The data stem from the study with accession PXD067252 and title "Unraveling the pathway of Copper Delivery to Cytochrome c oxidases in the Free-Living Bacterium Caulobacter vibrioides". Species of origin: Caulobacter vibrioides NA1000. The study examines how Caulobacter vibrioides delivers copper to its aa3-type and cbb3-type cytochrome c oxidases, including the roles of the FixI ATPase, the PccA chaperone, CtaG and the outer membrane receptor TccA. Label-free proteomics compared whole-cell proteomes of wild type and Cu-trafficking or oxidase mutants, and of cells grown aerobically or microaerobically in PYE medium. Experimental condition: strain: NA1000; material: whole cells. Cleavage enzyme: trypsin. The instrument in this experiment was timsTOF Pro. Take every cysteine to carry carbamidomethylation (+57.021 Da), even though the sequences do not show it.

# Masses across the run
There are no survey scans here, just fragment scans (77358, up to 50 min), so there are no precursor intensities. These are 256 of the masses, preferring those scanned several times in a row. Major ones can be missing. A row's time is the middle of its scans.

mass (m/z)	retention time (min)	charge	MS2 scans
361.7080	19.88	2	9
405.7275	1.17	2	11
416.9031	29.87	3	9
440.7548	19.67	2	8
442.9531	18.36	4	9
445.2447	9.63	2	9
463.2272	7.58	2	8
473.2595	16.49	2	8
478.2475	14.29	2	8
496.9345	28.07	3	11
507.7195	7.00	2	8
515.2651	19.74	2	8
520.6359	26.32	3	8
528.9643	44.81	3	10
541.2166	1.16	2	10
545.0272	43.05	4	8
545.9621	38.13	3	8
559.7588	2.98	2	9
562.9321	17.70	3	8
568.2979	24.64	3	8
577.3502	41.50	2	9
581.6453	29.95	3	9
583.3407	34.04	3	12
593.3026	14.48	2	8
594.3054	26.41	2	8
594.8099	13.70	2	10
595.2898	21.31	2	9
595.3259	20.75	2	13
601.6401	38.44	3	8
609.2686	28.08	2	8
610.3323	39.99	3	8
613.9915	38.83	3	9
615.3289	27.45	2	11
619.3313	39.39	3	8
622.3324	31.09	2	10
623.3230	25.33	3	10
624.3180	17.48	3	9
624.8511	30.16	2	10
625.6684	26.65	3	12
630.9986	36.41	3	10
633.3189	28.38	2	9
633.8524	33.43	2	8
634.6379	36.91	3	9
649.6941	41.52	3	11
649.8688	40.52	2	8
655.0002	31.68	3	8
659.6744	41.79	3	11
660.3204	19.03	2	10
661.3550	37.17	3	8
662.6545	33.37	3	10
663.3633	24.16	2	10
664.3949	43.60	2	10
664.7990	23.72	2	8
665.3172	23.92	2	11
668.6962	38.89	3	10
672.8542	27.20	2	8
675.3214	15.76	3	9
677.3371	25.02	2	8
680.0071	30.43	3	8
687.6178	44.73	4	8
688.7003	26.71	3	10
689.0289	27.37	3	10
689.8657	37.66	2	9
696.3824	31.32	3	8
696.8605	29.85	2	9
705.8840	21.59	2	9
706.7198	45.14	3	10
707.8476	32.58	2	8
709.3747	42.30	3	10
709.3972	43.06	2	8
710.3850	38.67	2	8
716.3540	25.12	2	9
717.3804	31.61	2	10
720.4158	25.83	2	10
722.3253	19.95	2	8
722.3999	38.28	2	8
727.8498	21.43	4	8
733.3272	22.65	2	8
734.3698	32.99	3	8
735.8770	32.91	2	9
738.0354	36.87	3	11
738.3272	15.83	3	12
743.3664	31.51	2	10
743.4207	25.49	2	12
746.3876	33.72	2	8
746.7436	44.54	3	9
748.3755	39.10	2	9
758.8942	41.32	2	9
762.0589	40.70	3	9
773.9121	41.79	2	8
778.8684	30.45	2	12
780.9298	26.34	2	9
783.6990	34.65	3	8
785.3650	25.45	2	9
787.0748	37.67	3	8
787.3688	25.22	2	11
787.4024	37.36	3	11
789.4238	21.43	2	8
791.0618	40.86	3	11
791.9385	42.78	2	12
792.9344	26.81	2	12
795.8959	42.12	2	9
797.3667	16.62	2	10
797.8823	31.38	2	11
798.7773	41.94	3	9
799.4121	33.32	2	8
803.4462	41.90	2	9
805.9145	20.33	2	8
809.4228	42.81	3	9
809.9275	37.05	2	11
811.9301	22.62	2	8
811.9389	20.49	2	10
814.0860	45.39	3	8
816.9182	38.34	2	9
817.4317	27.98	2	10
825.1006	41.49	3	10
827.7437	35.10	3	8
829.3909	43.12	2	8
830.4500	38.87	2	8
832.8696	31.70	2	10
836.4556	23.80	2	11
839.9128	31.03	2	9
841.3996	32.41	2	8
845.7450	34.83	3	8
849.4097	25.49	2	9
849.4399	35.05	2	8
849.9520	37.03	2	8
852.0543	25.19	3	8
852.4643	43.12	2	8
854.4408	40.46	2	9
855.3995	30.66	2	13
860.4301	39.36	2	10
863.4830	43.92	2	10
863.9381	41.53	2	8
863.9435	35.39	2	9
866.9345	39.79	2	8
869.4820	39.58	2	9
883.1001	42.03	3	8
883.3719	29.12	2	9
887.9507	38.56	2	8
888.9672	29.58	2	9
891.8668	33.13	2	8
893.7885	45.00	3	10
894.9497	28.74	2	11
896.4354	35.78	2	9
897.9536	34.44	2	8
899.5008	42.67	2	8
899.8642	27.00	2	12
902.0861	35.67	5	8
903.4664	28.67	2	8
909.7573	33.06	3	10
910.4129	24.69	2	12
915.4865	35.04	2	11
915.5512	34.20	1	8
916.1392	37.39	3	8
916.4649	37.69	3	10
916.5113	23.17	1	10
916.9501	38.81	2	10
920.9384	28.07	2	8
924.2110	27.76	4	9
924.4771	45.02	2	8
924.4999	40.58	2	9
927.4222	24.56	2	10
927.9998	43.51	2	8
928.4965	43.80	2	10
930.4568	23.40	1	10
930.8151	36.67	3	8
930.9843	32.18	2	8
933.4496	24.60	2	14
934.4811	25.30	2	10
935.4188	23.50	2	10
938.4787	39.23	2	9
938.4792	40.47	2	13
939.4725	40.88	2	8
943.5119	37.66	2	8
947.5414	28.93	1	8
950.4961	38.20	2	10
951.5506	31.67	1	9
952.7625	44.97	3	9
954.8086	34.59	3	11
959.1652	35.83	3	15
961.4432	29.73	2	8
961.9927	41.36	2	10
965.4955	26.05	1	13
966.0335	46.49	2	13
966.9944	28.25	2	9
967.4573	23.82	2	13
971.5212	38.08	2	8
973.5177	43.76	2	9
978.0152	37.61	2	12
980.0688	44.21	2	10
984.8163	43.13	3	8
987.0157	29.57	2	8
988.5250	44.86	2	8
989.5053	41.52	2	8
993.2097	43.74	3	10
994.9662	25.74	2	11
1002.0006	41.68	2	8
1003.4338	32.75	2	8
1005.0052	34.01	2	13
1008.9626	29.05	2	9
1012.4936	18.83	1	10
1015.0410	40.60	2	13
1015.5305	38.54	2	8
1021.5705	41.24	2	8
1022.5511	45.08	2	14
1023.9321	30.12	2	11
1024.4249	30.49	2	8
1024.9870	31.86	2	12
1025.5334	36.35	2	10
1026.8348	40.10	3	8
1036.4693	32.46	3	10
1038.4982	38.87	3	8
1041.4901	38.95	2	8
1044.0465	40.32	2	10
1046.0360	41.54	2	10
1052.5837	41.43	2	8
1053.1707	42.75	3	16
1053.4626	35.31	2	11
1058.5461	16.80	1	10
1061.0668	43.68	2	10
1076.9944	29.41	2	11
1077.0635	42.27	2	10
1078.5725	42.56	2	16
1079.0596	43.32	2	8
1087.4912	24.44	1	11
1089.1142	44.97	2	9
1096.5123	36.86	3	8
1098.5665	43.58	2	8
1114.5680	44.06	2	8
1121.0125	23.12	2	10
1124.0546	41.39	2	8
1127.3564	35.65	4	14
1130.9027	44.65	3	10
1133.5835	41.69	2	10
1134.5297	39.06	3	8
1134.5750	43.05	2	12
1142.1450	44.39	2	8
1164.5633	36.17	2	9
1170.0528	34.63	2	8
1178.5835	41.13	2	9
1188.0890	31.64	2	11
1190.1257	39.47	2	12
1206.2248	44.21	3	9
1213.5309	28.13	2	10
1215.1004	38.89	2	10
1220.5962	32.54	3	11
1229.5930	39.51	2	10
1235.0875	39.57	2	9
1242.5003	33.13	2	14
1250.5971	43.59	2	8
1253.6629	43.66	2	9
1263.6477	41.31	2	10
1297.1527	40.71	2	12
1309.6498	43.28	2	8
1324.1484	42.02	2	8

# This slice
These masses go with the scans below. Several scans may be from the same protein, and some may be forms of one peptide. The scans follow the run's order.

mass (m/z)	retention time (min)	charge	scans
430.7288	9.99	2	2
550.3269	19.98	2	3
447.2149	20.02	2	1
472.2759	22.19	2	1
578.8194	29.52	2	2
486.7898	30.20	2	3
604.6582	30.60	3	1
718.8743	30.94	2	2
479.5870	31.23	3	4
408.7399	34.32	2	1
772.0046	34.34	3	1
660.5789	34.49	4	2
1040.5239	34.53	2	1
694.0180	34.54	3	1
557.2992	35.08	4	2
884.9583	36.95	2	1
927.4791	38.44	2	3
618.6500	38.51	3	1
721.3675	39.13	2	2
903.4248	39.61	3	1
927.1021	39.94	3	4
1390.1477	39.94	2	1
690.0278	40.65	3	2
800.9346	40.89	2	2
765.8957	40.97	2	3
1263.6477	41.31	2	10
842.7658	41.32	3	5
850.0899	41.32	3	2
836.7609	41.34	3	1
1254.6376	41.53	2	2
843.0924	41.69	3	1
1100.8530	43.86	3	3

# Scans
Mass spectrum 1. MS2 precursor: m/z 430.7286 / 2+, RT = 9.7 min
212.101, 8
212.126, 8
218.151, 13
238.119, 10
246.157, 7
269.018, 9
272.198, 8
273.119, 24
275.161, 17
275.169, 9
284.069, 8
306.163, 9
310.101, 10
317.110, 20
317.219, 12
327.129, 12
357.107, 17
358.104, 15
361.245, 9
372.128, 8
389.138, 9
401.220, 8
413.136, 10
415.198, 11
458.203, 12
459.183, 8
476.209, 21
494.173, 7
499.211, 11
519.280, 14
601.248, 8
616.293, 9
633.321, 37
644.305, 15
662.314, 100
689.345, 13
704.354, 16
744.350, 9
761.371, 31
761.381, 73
Shortlist:
1) VVDNSAAGK (0.90)
Source protein: Uncharacterized protein (CCNA_01186, A0A0H3C8V0)
Assigned peaks: {"internal-NSA": 273.119, "y3": 275.169, "internal-DNS": 317.110, "y7-18": 644.305, "y7": 662.314, "y8-17": 744.350, "y8": 761.381}
Looks chimeric with: TGANSDVAK (2+), giving y2 218.151, y3 317.219, y5 519.280, y6 633.321, y7 704.354

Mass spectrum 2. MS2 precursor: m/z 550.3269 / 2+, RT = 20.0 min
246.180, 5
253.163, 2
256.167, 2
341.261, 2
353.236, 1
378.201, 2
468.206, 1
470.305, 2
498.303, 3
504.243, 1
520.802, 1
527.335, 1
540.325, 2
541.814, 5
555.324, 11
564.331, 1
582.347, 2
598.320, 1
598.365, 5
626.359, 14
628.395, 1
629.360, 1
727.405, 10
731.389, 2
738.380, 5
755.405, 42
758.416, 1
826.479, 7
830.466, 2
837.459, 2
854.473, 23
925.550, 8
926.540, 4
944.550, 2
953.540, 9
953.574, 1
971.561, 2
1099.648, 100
Shortlist:
1) RIVEGAEVVK (0.99)
Source protein: Gluconate 2-dehydrogenase/glyoxylate reductase/hydroxypyruvate reductase (CCNA_03838, A0A0H3CE75)
Assigned peaks: {"y2": 246.180, "b2-17": 253.163, "a3": 341.261, "b7^2": 378.201, "a4": 470.305, "b4": 498.303, "p-17^2": 541.814, "b5": 555.324, "a6": 598.365, "b6": 626.359, "a7": 727.405, "y7": 731.389, "b7-17": 738.380, "b7": 755.405, "a8": 826.479, "y8": 830.466, "b8": 854.473, "a9": 925.550, "b9": 953.540, "p": 1099.648}

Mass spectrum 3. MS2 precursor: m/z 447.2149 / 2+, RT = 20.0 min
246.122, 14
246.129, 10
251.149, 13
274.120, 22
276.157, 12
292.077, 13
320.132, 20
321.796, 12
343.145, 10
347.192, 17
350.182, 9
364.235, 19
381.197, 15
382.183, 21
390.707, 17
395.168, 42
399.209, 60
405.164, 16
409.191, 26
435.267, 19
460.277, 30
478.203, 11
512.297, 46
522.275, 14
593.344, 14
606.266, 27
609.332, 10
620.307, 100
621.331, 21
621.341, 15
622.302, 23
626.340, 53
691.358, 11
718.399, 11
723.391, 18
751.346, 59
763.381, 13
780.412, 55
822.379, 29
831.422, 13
Shortlist:
1) AAMCIAEK (0.99)
Source protein: Uncharacterized protein (CCNA_01186, A0A0H3C8V0)
Assigned peaks: {"a3": 246.129, "b3": 274.120, "y2": 276.157, "y3": 347.192, "internal-MCI": 405.164, "y4": 460.277, "y5": 620.307, "y6": 751.346, "y7": 822.379}

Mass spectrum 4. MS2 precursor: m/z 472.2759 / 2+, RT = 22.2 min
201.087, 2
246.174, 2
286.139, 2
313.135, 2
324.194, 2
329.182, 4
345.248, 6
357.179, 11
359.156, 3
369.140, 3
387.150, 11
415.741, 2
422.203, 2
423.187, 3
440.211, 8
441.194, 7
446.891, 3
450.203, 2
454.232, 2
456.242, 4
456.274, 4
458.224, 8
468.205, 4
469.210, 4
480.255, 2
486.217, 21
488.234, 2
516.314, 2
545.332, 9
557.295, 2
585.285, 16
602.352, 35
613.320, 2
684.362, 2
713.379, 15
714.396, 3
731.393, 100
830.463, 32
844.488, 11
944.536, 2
Shortlist:
1) IVEGAEVVK (0.99)
Source protein: Gluconate 2-dehydrogenase/glyoxylate reductase/hydroxypyruvate reductase (CCNA_03838, A0A0H3CE75)
Assigned peaks: {"internal-AE": 201.087, "internal-VEG": 286.139, "b3-18": 324.194, "y3": 345.248, "internal-VEGA": 357.179, "internal-EGAE": 387.150, "y8^2": 415.741, "y4-18": 456.274, "y5": 545.332, "y6": 602.352, "y7-18": 713.379, "y7": 731.393, "y8": 830.463}

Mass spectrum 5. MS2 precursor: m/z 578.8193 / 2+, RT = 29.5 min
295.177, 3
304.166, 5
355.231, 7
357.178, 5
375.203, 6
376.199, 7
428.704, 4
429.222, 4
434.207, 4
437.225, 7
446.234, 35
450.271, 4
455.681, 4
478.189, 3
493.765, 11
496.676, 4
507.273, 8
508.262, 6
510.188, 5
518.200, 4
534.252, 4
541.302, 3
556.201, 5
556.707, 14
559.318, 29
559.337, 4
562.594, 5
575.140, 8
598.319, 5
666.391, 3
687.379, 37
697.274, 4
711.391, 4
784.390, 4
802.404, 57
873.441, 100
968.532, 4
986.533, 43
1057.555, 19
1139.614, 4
Shortlist:
1) VAIADQIAAER (0.99)
Source protein: Threo-3-hydroxyaspartate ammonia-lyase (CCNA_03203, A0A0H3CCI7)
Assigned peaks: {"y2": 304.166, "b4": 355.231, "internal-DQI": 357.178, "y3": 375.203, "y8-17^2": 428.704, "y8^2": 437.225, "y4": 446.234, "y9^2": 493.765, "y5-18": 541.302, "y5": 559.318, "b6": 598.319, "y6": 687.379, "y7-18": 784.390, "y7": 802.404, "y8": 873.441, "y9": 986.533, "y10": 1057.555}

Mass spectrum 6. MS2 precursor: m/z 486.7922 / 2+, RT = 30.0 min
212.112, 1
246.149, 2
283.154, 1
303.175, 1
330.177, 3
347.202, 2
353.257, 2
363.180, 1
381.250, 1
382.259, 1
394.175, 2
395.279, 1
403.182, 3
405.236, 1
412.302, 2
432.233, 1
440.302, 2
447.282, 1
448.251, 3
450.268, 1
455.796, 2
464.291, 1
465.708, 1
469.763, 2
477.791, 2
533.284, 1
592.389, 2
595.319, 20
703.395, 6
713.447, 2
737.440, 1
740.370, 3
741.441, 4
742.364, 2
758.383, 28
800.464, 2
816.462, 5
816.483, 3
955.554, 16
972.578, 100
Shortlist:
1) RLGIIGMGR (0.90)
Source protein: Gluconate 2-dehydrogenase/glyoxylate reductase/hydroxypyruvate reductase (CCNA_03838, A0A0H3CE75)
Assigned peaks: {"y3": 363.180, "y4-17": 403.182, "a4": 412.302, "b4": 440.302, "p-18^2": 477.791, "y5": 533.284, "b6-18": 592.389, "y7": 703.395, "a7": 713.447, "b7": 741.441, "y8": 816.483, "p": 972.578}
Looks chimeric with: TLYFTTAR (2+), giving y3 347.202, y4 448.251, y5 595.319, y6 758.383

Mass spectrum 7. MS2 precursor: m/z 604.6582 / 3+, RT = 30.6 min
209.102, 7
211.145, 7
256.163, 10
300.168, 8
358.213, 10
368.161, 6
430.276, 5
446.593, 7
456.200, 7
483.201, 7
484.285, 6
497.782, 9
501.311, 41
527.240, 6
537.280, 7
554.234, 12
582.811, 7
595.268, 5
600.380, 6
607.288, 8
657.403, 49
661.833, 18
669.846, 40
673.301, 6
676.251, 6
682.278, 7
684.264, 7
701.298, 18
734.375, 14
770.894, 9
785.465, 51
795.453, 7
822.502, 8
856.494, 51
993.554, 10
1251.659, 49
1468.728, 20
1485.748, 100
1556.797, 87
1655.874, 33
Shortlist:
1) GVVAFSSGNHAQGVALAAR (0.99)
Source protein: Threo-3-hydroxyaspartate ammonia-lyase (CCNA_03203, A0A0H3CCI7)
Assigned peaks: {"internal-HA": 209.102, "b3": 256.163, "y3-17": 300.168, "y4": 430.276, "y5-17": 484.285, "y5": 501.311, "y12^2": 582.811, "y6": 600.380, "y7": 657.403, "y14^2": 669.846, "y15-18^2": 734.375, "y8": 785.465, "y9": 856.494, "y10": 993.554, "y13": 1251.659, "y15-17": 1468.728, "y15": 1485.748, "y16": 1556.797, "y17": 1655.874}

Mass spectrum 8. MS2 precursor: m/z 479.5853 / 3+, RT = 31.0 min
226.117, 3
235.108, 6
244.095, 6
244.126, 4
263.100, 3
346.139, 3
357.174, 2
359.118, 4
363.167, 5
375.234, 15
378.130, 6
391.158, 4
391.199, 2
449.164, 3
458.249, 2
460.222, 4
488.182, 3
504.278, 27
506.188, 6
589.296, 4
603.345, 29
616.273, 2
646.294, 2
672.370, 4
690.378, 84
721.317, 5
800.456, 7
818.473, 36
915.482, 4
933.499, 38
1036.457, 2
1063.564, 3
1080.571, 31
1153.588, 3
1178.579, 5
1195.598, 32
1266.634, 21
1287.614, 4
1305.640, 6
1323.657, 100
Shortlist:
1) IGADFDKSVESIR (0.99)
Source protein: Elongation factor G (fusA, B8H414)
Assigned peaks: {"internal-DF-28": 235.108, "internal-GAD": 244.095, "y4-17^2": 244.126, "internal-DF": 263.100, "b4": 357.174, "y3": 375.234, "internal-DFD": 378.130, "internal-GADF": 391.158, "internal-FDK": 391.199, "internal-ADFD": 449.164, "y8-18^2": 458.249, "y4": 504.278, "y10-18^2": 589.296, "y5": 603.345, "y6-18": 672.370, "y6": 690.378, "y7-18": 800.456, "y7": 818.473, "y8-18": 915.482, "y8": 933.499, "y9": 1080.571, "y10-17": 1178.579, "y10": 1195.598, "y11": 1266.634, "y12-18": 1305.640, "y12": 1323.657}

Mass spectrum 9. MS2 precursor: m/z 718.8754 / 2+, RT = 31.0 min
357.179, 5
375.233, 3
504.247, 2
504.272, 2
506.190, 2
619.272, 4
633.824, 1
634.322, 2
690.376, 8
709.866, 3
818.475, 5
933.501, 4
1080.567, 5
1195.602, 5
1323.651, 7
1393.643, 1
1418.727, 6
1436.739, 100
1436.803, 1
The same neutral mass as scan 8, at another charge and at about the same time. Shared peaks include that scan's y3, y4, y6, y7, y8, y9, y10 and y12.
Shortlist:
1) IGADFDKSVESIR (0.99)
Source protein: Elongation factor G (fusA, B8H414)
Assigned peaks: {"b4": 357.179, "y3": 375.233, "b5": 504.247, "y4": 504.272, "b6": 619.272, "y11^2": 633.824, "y11^2+i": 634.322, "y6": 690.376, "p-18^2": 709.866, "y7": 818.475, "y8": 933.501, "y9": 1080.567, "y10": 1195.602, "y12": 1323.651, "p": 1436.739}

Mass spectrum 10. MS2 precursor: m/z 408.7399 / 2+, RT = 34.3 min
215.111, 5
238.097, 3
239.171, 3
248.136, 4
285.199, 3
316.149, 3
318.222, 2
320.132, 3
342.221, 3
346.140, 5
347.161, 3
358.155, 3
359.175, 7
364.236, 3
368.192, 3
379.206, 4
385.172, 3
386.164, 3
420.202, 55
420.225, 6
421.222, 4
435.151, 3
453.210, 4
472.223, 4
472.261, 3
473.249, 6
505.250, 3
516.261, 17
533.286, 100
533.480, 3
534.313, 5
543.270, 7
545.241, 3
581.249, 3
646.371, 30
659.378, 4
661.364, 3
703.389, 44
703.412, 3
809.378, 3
Shortlist:
1) LGIIGMGR (0.98)
Source protein: Gluconate 2-dehydrogenase/glyoxylate reductase/hydroxypyruvate reductase (CCNA_03838, A0A0H3CE75)
Assigned peaks: {"y2-17": 215.111, "internal-IGMG": 359.175, "y4": 420.202, "y5-17": 516.261, "y5": 533.286, "y6": 646.371, "y7": 703.389}

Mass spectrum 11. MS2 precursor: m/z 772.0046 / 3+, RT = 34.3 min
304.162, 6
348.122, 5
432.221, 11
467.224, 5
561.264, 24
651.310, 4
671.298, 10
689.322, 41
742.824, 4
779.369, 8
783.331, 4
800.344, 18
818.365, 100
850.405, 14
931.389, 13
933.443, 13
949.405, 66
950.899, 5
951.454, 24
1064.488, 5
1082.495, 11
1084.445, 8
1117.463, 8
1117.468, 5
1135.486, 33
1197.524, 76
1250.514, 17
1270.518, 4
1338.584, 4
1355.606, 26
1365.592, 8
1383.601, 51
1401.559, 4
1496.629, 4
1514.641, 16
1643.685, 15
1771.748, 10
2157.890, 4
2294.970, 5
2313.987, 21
Shortlist: unknown

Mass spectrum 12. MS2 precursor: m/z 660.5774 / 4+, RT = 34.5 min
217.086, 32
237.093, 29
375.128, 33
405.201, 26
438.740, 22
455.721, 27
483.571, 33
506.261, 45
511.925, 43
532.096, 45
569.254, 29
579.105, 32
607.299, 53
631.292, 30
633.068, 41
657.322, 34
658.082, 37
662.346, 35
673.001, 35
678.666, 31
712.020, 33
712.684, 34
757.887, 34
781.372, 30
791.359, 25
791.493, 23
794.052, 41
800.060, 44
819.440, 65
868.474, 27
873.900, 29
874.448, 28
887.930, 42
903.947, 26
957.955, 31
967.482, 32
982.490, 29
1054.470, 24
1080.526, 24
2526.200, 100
Shortlist:
1) IEDYRNFGIMAHIDAGKTTTTER (0.90)
Source protein: Elongation factor G (fusA, B8H414)
Assigned peaks: {"y3": 405.201, "y4": 506.261, "y5": 607.299, "b19^3": 712.020, "b6": 791.359, "b15^2": 873.900, "b17-17^2": 957.955, "y22": 2526.200}

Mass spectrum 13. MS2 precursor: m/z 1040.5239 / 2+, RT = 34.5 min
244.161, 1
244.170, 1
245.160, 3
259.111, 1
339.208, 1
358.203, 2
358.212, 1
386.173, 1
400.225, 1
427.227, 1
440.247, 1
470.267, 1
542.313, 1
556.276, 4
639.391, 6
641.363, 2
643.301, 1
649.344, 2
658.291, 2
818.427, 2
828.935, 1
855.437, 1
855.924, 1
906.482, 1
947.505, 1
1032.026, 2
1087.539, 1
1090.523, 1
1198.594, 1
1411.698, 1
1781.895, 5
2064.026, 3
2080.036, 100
Shortlist:
1) GEIAGAGLDVYEHEPAINPK (0.90)
Source protein: Gluconate 2-dehydrogenase/glyoxylate reductase/hydroxypyruvate reductase (CCNA_03838, A0A0H3CE75)
Assigned peaks: {"y2": 244.170, "y3": 358.212, "b7": 556.276, "y6": 639.391, "y16^2": 855.437, "y18^2": 947.505, "p-17^2": 1032.026, "y12": 1411.698}

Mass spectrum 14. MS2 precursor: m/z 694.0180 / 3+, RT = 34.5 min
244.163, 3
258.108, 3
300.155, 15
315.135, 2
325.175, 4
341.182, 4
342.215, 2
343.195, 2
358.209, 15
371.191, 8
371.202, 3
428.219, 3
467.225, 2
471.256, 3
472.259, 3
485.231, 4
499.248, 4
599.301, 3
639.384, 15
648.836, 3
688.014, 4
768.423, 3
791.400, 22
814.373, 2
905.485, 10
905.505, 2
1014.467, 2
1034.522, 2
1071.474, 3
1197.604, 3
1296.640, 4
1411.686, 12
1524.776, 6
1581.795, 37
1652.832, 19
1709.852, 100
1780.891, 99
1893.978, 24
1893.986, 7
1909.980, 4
Same neutral mass as scan 13, at another charge and at about the same time. Shared peaks include scan 13's y2, y3, y6 and y12.
Shortlist:
1) GEIAGAGLDVYEHEPAINPK (0.99)
Source protein: Gluconate 2-dehydrogenase/glyoxylate reductase/hydroxypyruvate reductase (CCNA_03838, A0A0H3CE75)
Assigned peaks: {"y2": 244.163, "b3": 300.155, "y3-17": 341.182, "a4": 343.195, "y3": 358.209, "b4": 371.191, "b5": 428.219, "a6": 471.256, "b6": 499.248, "y10^2": 599.301, "y6": 639.384, "y11^2": 648.836, "p-18^3": 688.014, "y7": 768.423, "y14^2": 791.400, "y8": 905.485, "y9": 1034.522, "y10": 1197.604, "y12": 1411.686, "y13": 1524.776, "y14": 1581.795, "y15": 1652.832, "y16": 1709.852, "y17": 1780.891, "y18": 1893.978}

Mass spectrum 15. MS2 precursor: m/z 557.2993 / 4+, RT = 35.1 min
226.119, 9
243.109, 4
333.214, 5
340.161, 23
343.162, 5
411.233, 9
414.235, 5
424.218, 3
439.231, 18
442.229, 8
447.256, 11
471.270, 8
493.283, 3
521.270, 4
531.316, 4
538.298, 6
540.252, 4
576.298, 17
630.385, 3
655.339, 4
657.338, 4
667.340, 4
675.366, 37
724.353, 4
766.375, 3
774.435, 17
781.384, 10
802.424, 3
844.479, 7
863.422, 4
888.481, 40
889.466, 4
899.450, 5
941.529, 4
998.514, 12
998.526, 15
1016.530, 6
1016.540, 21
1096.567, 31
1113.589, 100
Shortlist: not identified

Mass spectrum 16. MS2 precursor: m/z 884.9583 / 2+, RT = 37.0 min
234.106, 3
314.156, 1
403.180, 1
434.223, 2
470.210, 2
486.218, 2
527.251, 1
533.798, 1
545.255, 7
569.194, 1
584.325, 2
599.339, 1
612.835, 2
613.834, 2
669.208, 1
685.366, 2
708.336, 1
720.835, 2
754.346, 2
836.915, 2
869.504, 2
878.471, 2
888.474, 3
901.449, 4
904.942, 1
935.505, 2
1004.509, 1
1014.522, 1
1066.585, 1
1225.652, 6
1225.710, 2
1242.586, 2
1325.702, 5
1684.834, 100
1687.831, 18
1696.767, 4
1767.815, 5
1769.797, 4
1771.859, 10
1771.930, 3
Shortlist:
1) GSAVETPLIESPALNDR (0.90)
Source protein: Threo-3-hydroxyaspartate ammonia-lyase (CCNA_03203, A0A0H3CCI7)
Assigned peaks: {"b6-18": 527.251, "b6": 545.255, "y11^2": 612.835, "y6": 685.366, "y8": 901.449, "y9": 1014.522, "y12": 1325.702}

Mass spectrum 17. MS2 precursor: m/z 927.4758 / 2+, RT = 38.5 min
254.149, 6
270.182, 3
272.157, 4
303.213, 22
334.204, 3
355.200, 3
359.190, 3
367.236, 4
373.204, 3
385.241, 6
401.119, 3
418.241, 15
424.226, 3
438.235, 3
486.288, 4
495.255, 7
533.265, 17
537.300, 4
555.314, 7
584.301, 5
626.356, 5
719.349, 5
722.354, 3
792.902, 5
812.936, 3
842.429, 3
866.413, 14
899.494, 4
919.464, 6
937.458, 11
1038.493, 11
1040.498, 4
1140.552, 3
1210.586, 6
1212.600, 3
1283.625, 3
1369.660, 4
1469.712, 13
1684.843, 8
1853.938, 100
Shortlist:
1) GITITSAATTAFWN[+0.9840]DKR (0.99)
Source protein: Elongation factor G (fusA, B8H414)
Assigned peaks: {"b3-18": 254.149, "b3": 272.157, "y2": 303.213, "b4-18": 367.236, "internal-ITSA": 373.204, "b4": 385.241, "y3": 418.241, "b5": 486.288, "y4": 533.265, "b6-18": 555.314, "b7-18": 626.356, "y5": 719.349, "y15^2": 842.429, "y6": 866.413, "b10-18": 899.494, "y7": 937.458, "y8": 1038.493, "y10": 1210.586, "y13": 1469.712, "p": 1853.938}

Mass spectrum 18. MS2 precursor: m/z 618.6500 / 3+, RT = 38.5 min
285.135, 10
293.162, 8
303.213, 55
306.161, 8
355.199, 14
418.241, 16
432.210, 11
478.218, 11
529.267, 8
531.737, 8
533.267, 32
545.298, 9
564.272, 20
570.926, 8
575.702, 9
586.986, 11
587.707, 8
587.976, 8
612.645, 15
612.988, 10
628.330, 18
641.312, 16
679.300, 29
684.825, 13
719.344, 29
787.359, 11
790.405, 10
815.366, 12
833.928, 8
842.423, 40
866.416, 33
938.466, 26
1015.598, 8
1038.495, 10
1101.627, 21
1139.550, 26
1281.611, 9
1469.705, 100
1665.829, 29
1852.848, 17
The same neutral mass as scan 17, at another charge and at about the same time. Shared peaks include that scan's y2, y3, y4, y5, y6, y8, y13 and y15^2.
Shortlist:
1) GITITSAATTAFWN[+0.9840]DKR (0.99)
Source protein: Elongation factor G (fusA, B8H414)
Assigned peaks: {"y2": 303.213, "y3": 418.241, "y4": 533.267, "p-18^3": 612.645, "y11^2": 641.312, "y12^2": 684.825, "y5": 719.344, "y15^2": 842.423, "y6": 866.416, "y8": 1038.495, "y9": 1139.550, "y11": 1281.611, "y13": 1469.705, "y15-18": 1665.829}

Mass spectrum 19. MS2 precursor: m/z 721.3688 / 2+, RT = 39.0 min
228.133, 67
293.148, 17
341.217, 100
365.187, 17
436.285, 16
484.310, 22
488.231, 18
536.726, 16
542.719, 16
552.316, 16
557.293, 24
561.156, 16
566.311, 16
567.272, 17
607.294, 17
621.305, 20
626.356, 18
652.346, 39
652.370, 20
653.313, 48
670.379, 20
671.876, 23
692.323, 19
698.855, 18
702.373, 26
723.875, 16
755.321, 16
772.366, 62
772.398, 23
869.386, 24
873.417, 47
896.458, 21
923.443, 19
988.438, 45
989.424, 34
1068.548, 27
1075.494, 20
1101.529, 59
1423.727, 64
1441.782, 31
Shortlist:
1) LNIIDTPGHVDFT (0.90)
Source protein: Elongation factor G (fusA, B8H414)
Assigned peaks: {"b2": 228.133, "b3": 341.217, "b4-18": 436.285, "b6-18": 652.370, "b6": 670.379, "y7": 772.366, "y8": 873.417, "y9": 988.438, "y10": 1101.529}

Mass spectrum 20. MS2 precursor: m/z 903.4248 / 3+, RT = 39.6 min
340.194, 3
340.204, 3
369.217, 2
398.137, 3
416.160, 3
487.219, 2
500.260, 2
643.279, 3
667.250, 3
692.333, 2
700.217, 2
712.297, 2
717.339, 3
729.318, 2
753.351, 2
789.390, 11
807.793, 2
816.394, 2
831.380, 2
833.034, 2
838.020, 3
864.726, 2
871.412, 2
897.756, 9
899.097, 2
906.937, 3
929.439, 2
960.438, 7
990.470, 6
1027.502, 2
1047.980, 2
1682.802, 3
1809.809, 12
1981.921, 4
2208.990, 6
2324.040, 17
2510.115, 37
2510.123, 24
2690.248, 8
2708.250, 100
Shortlist:
1) VVWDNDGLGASYRDEEIPADLMDK (0.90)
Source protein: Elongation factor G (fusA, B8H414)
Assigned peaks: {"b4": 500.260, "y6": 692.333, "b6-17": 712.297, "b13^2": 717.339, "b6": 729.318, "y7": 789.390, "p-17^3": 897.756, "b17^2": 960.438, "y18^2": 990.470, "b10": 1027.502, "y19^2": 1047.980, "y16": 1809.809, "y20": 2208.990, "y21": 2324.040, "y22": 2510.115, "p": 2708.250}

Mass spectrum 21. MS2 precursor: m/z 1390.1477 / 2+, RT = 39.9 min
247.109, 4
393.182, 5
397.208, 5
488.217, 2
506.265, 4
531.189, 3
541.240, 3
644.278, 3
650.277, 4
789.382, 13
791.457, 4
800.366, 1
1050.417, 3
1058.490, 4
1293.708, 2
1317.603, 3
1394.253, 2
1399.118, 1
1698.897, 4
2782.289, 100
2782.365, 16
Shortlist:
1) AVVWDNDGLGASYRDEEIPADLMDK (0.60)
Source protein: Elongation factor G (fusA, B8H414), if the peptide is right
Assigned peaks: {"y3": 393.182, "y4": 506.265, "y7": 789.382, "b7": 800.366}

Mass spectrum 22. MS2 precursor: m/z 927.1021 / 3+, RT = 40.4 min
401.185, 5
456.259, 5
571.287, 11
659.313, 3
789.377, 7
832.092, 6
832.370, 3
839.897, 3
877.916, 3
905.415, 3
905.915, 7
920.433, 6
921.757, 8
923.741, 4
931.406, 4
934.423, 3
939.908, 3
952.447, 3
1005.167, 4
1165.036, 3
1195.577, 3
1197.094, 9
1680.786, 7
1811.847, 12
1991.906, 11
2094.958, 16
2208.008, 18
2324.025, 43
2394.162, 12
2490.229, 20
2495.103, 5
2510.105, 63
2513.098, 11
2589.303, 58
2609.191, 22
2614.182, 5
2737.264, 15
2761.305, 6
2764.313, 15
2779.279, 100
Against scan 20, this peptide measures about 71.03 Da heavier. Recurring here: scan 20's y7, y21 and y22. Moved by the same mass: scan 20's b4 to 571.287 (b5 here).
Shortlist:
1) AVVWDNDGLGASYRDEEIPADLMDK (0.90)
Source protein: Elongation factor G (fusA, B8H414)
Assigned peaks: {"b4": 456.259, "b5": 571.287, "y7": 789.377, "y16^2": 905.415, "y16^2+i": 905.915, "b9-18": 952.447, "y19": 2094.958, "y21": 2324.025, "y22": 2510.105, "y23": 2609.191, "p": 2779.279}

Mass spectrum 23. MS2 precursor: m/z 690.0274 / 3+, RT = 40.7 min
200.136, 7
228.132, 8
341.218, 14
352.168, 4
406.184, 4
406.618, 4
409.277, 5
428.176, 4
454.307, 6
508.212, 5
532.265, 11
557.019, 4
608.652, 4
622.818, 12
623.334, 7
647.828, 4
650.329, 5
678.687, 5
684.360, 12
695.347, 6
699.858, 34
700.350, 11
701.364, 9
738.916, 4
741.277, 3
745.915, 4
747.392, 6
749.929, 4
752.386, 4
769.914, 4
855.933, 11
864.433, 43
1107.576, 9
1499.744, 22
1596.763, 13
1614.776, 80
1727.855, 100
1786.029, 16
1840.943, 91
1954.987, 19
Against scan 19, this peptide measures about 626.34 Da heavier. The peaks in common include scan 19's b2 and b3. Moved by the same mass: scan 19's y8 to 1499.744 (y13 here), y9 to 1614.776 (y14 here), y10 to 1727.855 (y15 here).
Shortlist:
1) LNIIDTPGHVDFTIEVER (0.99)
Source protein: Elongation factor G (fusA, B8H414)
Assigned peaks: {"a2": 200.136, "b2": 228.132, "b3": 341.218, "b4": 454.307, "y4": 532.265, "y10^2": 622.818, "p-17^3": 684.360, "y12^2": 699.858, "y15-17^2": 855.933, "y15^2": 864.433, "y9": 1107.576, "y13": 1499.744, "y14-18": 1596.763, "y14": 1614.776, "y15": 1727.855, "y16": 1840.943, "y17": 1954.987}

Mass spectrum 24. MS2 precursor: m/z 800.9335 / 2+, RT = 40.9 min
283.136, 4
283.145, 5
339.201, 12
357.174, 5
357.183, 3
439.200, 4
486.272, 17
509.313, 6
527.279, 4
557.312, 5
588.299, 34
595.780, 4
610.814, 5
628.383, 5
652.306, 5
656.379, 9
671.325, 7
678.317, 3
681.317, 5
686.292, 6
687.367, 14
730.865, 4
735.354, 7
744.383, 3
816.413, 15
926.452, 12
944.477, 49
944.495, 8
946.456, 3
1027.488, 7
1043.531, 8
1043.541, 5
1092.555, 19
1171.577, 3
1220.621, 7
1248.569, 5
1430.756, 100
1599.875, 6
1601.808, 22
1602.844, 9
Shortlist:
1) AVPIQFPIGSESN[+0.9840]LK (0.65)
Source protein: Elongation factor G (fusA, B8H414), if the peptide is right
Assigned peaks: {"internal-PIQ": 339.201, "internal-PIQF": 486.272, "b5": 509.313, "y11^2": 610.814, "a6": 628.383, "b6": 656.379, "y7": 735.354, "y10": 1092.555, "y11": 1220.621, "y13": 1430.756}

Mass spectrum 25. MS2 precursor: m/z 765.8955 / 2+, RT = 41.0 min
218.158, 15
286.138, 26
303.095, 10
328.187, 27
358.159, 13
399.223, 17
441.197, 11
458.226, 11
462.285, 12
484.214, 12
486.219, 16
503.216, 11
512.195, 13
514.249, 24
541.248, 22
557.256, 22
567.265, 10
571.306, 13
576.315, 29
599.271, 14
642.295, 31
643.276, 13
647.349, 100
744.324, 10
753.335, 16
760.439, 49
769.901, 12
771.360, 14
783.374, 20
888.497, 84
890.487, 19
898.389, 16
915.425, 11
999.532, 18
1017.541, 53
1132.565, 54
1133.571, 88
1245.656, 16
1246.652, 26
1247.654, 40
Shortlist:
1) GEVIDEGALANMLAK (0.99)
Source protein: Gluconate 2-dehydrogenase/glyoxylate reductase/hydroxypyruvate reductase (CCNA_03838, A0A0H3CE75)
Assigned peaks: {"b3": 286.138, "internal-VID": 328.187, "internal-IDE": 358.159, "b4": 399.223, "b5": 514.249, "y5": 576.315, "y6": 647.349, "b8-18": 753.335, "y7": 760.439, "b8": 771.360, "y9": 888.497, "y10-18": 999.532, "y10": 1017.541, "y11": 1132.565, "y12": 1245.656}

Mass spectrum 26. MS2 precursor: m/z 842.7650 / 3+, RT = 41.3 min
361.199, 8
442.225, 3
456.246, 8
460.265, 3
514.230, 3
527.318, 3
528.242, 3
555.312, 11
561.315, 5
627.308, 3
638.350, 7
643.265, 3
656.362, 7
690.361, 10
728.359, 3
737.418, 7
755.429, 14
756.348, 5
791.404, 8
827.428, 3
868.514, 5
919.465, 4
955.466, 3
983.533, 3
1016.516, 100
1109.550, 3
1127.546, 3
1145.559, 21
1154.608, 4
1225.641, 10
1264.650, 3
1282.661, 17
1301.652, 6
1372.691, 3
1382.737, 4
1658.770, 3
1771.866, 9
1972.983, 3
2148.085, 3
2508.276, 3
Shortlist:
1) VLDGAVTVLDGNAGVEPQTETVWR (0.99)
Source protein: Elongation factor G (fusA, B8H414)
Assigned peaks: {"y2": 361.199, "b5": 456.246, "y3": 460.265, "a6": 527.318, "b6": 555.312, "y4": 561.315, "b7-18": 638.350, "b7": 656.362, "y5": 690.361, "b8-18": 737.418, "b8": 755.429, "y6": 791.404, "b9": 868.514, "y7": 919.465, "b10": 983.533, "y8": 1016.516, "y9-18": 1127.546, "y9": 1145.559, "b12": 1154.608, "b13": 1225.641, "b14-18": 1264.650, "b14": 1282.661, "y11": 1301.652, "y12": 1372.691, "y15": 1658.770, "y16": 1771.866, "b22-18": 2148.085}

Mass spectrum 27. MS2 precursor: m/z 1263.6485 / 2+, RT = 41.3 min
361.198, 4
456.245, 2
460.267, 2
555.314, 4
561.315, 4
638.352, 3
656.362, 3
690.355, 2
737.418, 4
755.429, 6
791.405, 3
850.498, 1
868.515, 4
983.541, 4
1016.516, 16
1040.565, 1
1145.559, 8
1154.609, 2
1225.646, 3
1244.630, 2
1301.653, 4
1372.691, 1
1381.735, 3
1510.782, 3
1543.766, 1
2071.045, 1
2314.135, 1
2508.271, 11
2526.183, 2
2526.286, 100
Same neutral mass as scan 26, at another charge and at about the same time. Shared peaks include that scan's y3, y4, y5, y6, y8, y9, y11 and y12.
Shortlist:
1) VLDGAVTVLDGNAGVEPQTETVWR (0.99)
Source protein: Elongation factor G (fusA, B8H414)
Assigned peaks: {"y2": 361.198, "b5": 456.245, "y3": 460.267, "b6": 555.314, "y4": 561.315, "b7-18": 638.352, "b7": 656.362, "y5": 690.355, "b8-18": 737.418, "b8": 755.429, "y6": 791.405, "b9-18": 850.498, "b9": 868.515, "b10": 983.541, "y8": 1016.516, "b11": 1040.565, "y9": 1145.559, "b12": 1154.609, "b13": 1225.646, "y10": 1244.630, "y11": 1301.653, "y12": 1372.691, "b15": 1381.735, "b16": 1510.782, "y14": 1543.766, "y19": 2071.045, "y22": 2314.135, "p": 2526.286}

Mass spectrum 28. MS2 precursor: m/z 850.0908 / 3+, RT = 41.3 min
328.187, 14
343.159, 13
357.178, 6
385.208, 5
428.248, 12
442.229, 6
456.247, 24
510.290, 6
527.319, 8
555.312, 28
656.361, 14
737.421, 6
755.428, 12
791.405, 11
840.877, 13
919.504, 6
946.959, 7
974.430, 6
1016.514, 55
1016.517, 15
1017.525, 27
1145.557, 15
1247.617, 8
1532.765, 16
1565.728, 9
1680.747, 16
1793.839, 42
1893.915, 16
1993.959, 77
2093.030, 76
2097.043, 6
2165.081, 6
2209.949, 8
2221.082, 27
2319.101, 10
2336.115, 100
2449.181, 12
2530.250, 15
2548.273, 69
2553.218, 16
Relative to scan 27, the neutral mass is about 21.97 Da heavier. Shared peaks include scan 27's b5, b6, b7, b8, y6, y8 and y9. Moved by the same mass: that scan's b13 to 1247.617, b16 to 1532.765, y19 to 2093.030, y22 to 2336.115.
Shortlist:
1) VLDGAVTVLDGNAGVEPQTETVWR + a sodium ion in place of a proton (+21.982 Da) (site open) (0.90)
Source protein: Elongation factor G (fusA, B8H414)
Assigned peaks: {"b3": 328.187, "internal-DGAV": 343.159, "internal-LDGA": 357.178, "b4": 385.208, "a5": 428.248, "b5": 456.247, "a6": 527.319, "b6": 555.312, "b7": 656.361, "b8-18": 737.421, "b8": 755.428, "y6": 791.405, "y15^2": 840.877, "y17^2": 946.959, "y8": 1016.517, "y9": 1145.557, "b13": 1247.617, "b16": 1532.765, "y15": 1680.747, "y16": 1793.839, "y18": 1993.959, "y19": 2093.030, "y21": 2221.082, "y22-17": 2319.101, "y22": 2336.115, "y23": 2449.181, "p": 2548.273}

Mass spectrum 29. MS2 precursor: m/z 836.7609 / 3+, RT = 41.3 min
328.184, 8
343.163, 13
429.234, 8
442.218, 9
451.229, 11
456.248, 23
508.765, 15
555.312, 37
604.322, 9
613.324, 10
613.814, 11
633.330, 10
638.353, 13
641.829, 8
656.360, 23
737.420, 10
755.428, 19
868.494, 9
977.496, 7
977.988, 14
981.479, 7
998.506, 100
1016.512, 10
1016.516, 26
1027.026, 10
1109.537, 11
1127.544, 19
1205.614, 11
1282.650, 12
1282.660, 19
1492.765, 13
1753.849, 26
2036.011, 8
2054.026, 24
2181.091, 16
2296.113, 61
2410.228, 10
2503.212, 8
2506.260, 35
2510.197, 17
Shortlist: no confident match

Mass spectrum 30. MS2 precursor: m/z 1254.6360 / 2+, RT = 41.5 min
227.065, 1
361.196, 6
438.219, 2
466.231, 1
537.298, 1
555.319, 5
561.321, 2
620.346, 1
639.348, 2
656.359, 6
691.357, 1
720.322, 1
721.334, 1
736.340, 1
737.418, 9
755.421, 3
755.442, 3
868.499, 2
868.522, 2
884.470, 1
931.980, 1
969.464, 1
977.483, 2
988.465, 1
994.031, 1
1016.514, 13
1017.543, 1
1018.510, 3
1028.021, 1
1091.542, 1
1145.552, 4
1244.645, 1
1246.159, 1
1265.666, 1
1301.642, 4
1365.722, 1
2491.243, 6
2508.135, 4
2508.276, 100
Shortlist:
1) VLDGAVTVLD[-18.0106]GNAGVEPQTETVWR (0.35)
Source protein: Elongation factor G (fusA, B8H414), if the peptide is right
Assigned peaks: {"y2": 361.196, "b6-18": 537.298, "b6": 555.319, "y4": 561.321, "b7": 656.359, "b8-18": 737.418, "b8": 755.421, "b9": 868.522, "y18^2": 977.483, "y8": 1016.514, "y19-17^2": 1018.510, "y9": 1145.552, "y10": 1244.645, "y11": 1301.642, "p": 2508.276}

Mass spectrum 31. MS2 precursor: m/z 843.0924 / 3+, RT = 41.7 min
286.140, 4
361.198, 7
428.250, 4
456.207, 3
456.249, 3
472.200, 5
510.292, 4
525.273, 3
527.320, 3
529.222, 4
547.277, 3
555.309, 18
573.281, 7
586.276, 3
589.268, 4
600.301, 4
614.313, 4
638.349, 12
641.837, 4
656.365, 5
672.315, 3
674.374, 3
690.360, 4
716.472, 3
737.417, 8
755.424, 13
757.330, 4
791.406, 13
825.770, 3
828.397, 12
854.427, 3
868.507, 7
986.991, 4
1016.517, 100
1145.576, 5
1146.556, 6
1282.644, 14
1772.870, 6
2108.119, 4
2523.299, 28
Against scan 27, the neutral mass is about 0.97 Da heavier. Recurring here: that scan's b7, b8, b9, y2, y5, y6, y8 and y9.
Shortlist:
1) VLDGAVTVLDGN[+0.9840]AGVEPQTETVWR (0.75)
Source protein: Elongation factor G (fusA, B8H414), if the peptide is right
Assigned peaks: {"internal-LDG": 286.140, "y2": 361.198, "a5": 428.250, "internal-EPQT": 456.207, "b5": 456.249, "a6": 527.320, "b6": 555.309, "y9^2": 573.281, "y10-17^2": 614.313, "b7-18": 638.349, "b7": 656.365, "y5": 690.360, "b8-18": 737.417, "b8": 755.424, "y6": 791.406, "b9": 868.507, "y18^2": 986.991, "y8": 1016.517, "y9": 1145.576, "y16": 1772.870}

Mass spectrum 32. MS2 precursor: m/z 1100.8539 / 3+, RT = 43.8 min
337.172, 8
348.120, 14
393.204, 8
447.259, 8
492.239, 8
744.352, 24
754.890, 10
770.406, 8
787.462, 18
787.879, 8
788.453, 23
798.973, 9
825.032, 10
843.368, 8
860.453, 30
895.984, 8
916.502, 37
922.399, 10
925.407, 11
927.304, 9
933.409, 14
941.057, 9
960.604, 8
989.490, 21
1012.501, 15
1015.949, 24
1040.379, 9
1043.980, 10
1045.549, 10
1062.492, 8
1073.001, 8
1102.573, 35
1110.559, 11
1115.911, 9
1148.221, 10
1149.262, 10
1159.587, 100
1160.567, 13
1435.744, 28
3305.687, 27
Shortlist:
1) AYLVENAVELDDDAM[+15.9949]EAYLGGEEPSIETIK (0.90)
Source protein: Elongation factor G (fusA, B8H414)
Assigned peaks: {"internal-AM[+15.9949]E": 348.120, "b4": 447.259, "b7-17": 744.352, "y7": 787.462, "b8": 860.453, "y8": 916.502, "b9": 989.490, "y9": 1045.549, "b10": 1102.573, "y11": 1159.587, "y13": 1435.744}

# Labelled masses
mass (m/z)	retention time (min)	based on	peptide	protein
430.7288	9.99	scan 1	VVDNSAAGK	Uncharacterized protein (A0A0H3C8V0)
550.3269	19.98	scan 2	RIVEGAEVVK	Gluconate 2-dehydrogenase/glyoxylate reductase/hydroxypyruvate reductase (A0A0H3CE75)
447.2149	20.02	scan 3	AAMCIAEK	Uncharacterized protein (A0A0H3C8V0)
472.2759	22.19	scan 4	IVEGAEVVK	Gluconate 2-dehydrogenase/glyoxylate reductase/hydroxypyruvate reductase (A0A0H3CE75)
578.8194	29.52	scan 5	VAIADQIAAER	Threo-3-hydroxyaspartate ammonia-lyase (A0A0H3CCI7)
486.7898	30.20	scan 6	RLGIIGMGR	Gluconate 2-dehydrogenase/glyoxylate reductase/hydroxypyruvate reductase (A0A0H3CE75)
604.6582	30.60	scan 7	GVVAFSSGNHAQGVALAAR	Threo-3-hydroxyaspartate ammonia-lyase (A0A0H3CCI7)
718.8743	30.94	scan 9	IGADFDKSVESIR	fusA
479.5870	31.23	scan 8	IGADFDKSVESIR	fusA
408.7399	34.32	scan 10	LGIIGMGR	Gluconate 2-dehydrogenase/glyoxylate reductase/hydroxypyruvate reductase (A0A0H3CE75)
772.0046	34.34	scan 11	unknown	-
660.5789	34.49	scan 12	IEDYRNFGIMAHIDAGKTTTTER	fusA
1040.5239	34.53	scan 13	GEIAGAGLDVYEHEPAINPK	Gluconate 2-dehydrogenase/glyoxylate reductase/hydroxypyruvate reductase (A0A0H3CE75)
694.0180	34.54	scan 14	GEIAGAGLDVYEHEPAINPK	Gluconate 2-dehydrogenase/glyoxylate reductase/hydroxypyruvate reductase (A0A0H3CE75)
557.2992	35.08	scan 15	unknown	-
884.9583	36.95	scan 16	GSAVETPLIESPALNDR	Threo-3-hydroxyaspartate ammonia-lyase (A0A0H3CCI7)
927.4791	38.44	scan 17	GITITSAATTAFWN[+0.9840]DKR	fusA
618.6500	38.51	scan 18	GITITSAATTAFWN[+0.9840]DKR	fusA
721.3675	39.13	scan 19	LNIIDTPGHVDFT	fusA
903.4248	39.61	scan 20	VVWDNDGLGASYRDEEIPADLMDK	fusA
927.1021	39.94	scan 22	AVVWDNDGLGASYRDEEIPADLMDK	fusA
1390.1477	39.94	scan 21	AVVWDNDGLGASYRDEEIPADLMDK (uncertain)	fusA, if the peptide is right
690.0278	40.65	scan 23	LNIIDTPGHVDFTIEVER	fusA
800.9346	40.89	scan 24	AVPIQFPIGSESN[+0.9840]LK (uncertain)	fusA, if the peptide is right
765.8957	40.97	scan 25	GEVIDEGALANMLAK	Gluconate 2-dehydrogenase/glyoxylate reductase/hydroxypyruvate reductase (A0A0H3CE75)
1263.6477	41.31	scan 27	VLDGAVTVLDGNAGVEPQTETVWR	fusA
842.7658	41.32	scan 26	VLDGAVTVLDGNAGVEPQTETVWR	fusA
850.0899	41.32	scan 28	VLDGAVTVLDGNAGVEPQTETVWR, carrying a sodium ion in place of a proton (+21.982 Da) at an undetermined site	fusA
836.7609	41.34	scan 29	unknown	-
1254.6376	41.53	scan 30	VLDGAVTVLD[-18.0106]GNAGVEPQTETVWR (only a guess)	fusA, if the peptide is right
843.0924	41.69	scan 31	VLDGAVTVLDGN[+0.9840]AGVEPQTETVWR (uncertain)	fusA, if the peptide is right
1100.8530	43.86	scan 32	AYLVENAVELDDDAM[+15.9949]EAYLGGEEPSIETIK	fusA

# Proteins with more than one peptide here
- Scans 1 and 3: 2 peptides of Uncharacterized protein (CCNA_01186, A0A0H3C8V0). These scans cover residues 63-71 and 76-83 of its 103 residues.
- Scans 2, 4, 6, 10, 13, 14 and 25: 6 peptides of Gluconate 2-dehydrogenase/glyoxylate reductase/hydroxypyruvate reductase (CCNA_03838, A0A0H3CE75). These scans cover residues 122-131, 152-160 and 244-278 of its 328 residues.
- Scans 5, 7 and 16: 3 peptides of Threo-3-hydroxyaspartate ammonia-lyase (CCNA_03203, A0A0H3CCI7). These scans cover residues 17-33, 71-89 and 129-139 of its 325 residues.
- Scans 8, 9, 12, 17, 18, 19, 20, 22, 23, 26, 27, 28 and 32: 9 peptides of Elongation factor G (fusA, B8H414). These scans cover residues 7-29, 60-94, 98-121, 140-152, 183-207 and 213-242 of its 692 residues. Scans 21, 24, 30 and 31 may belong here too.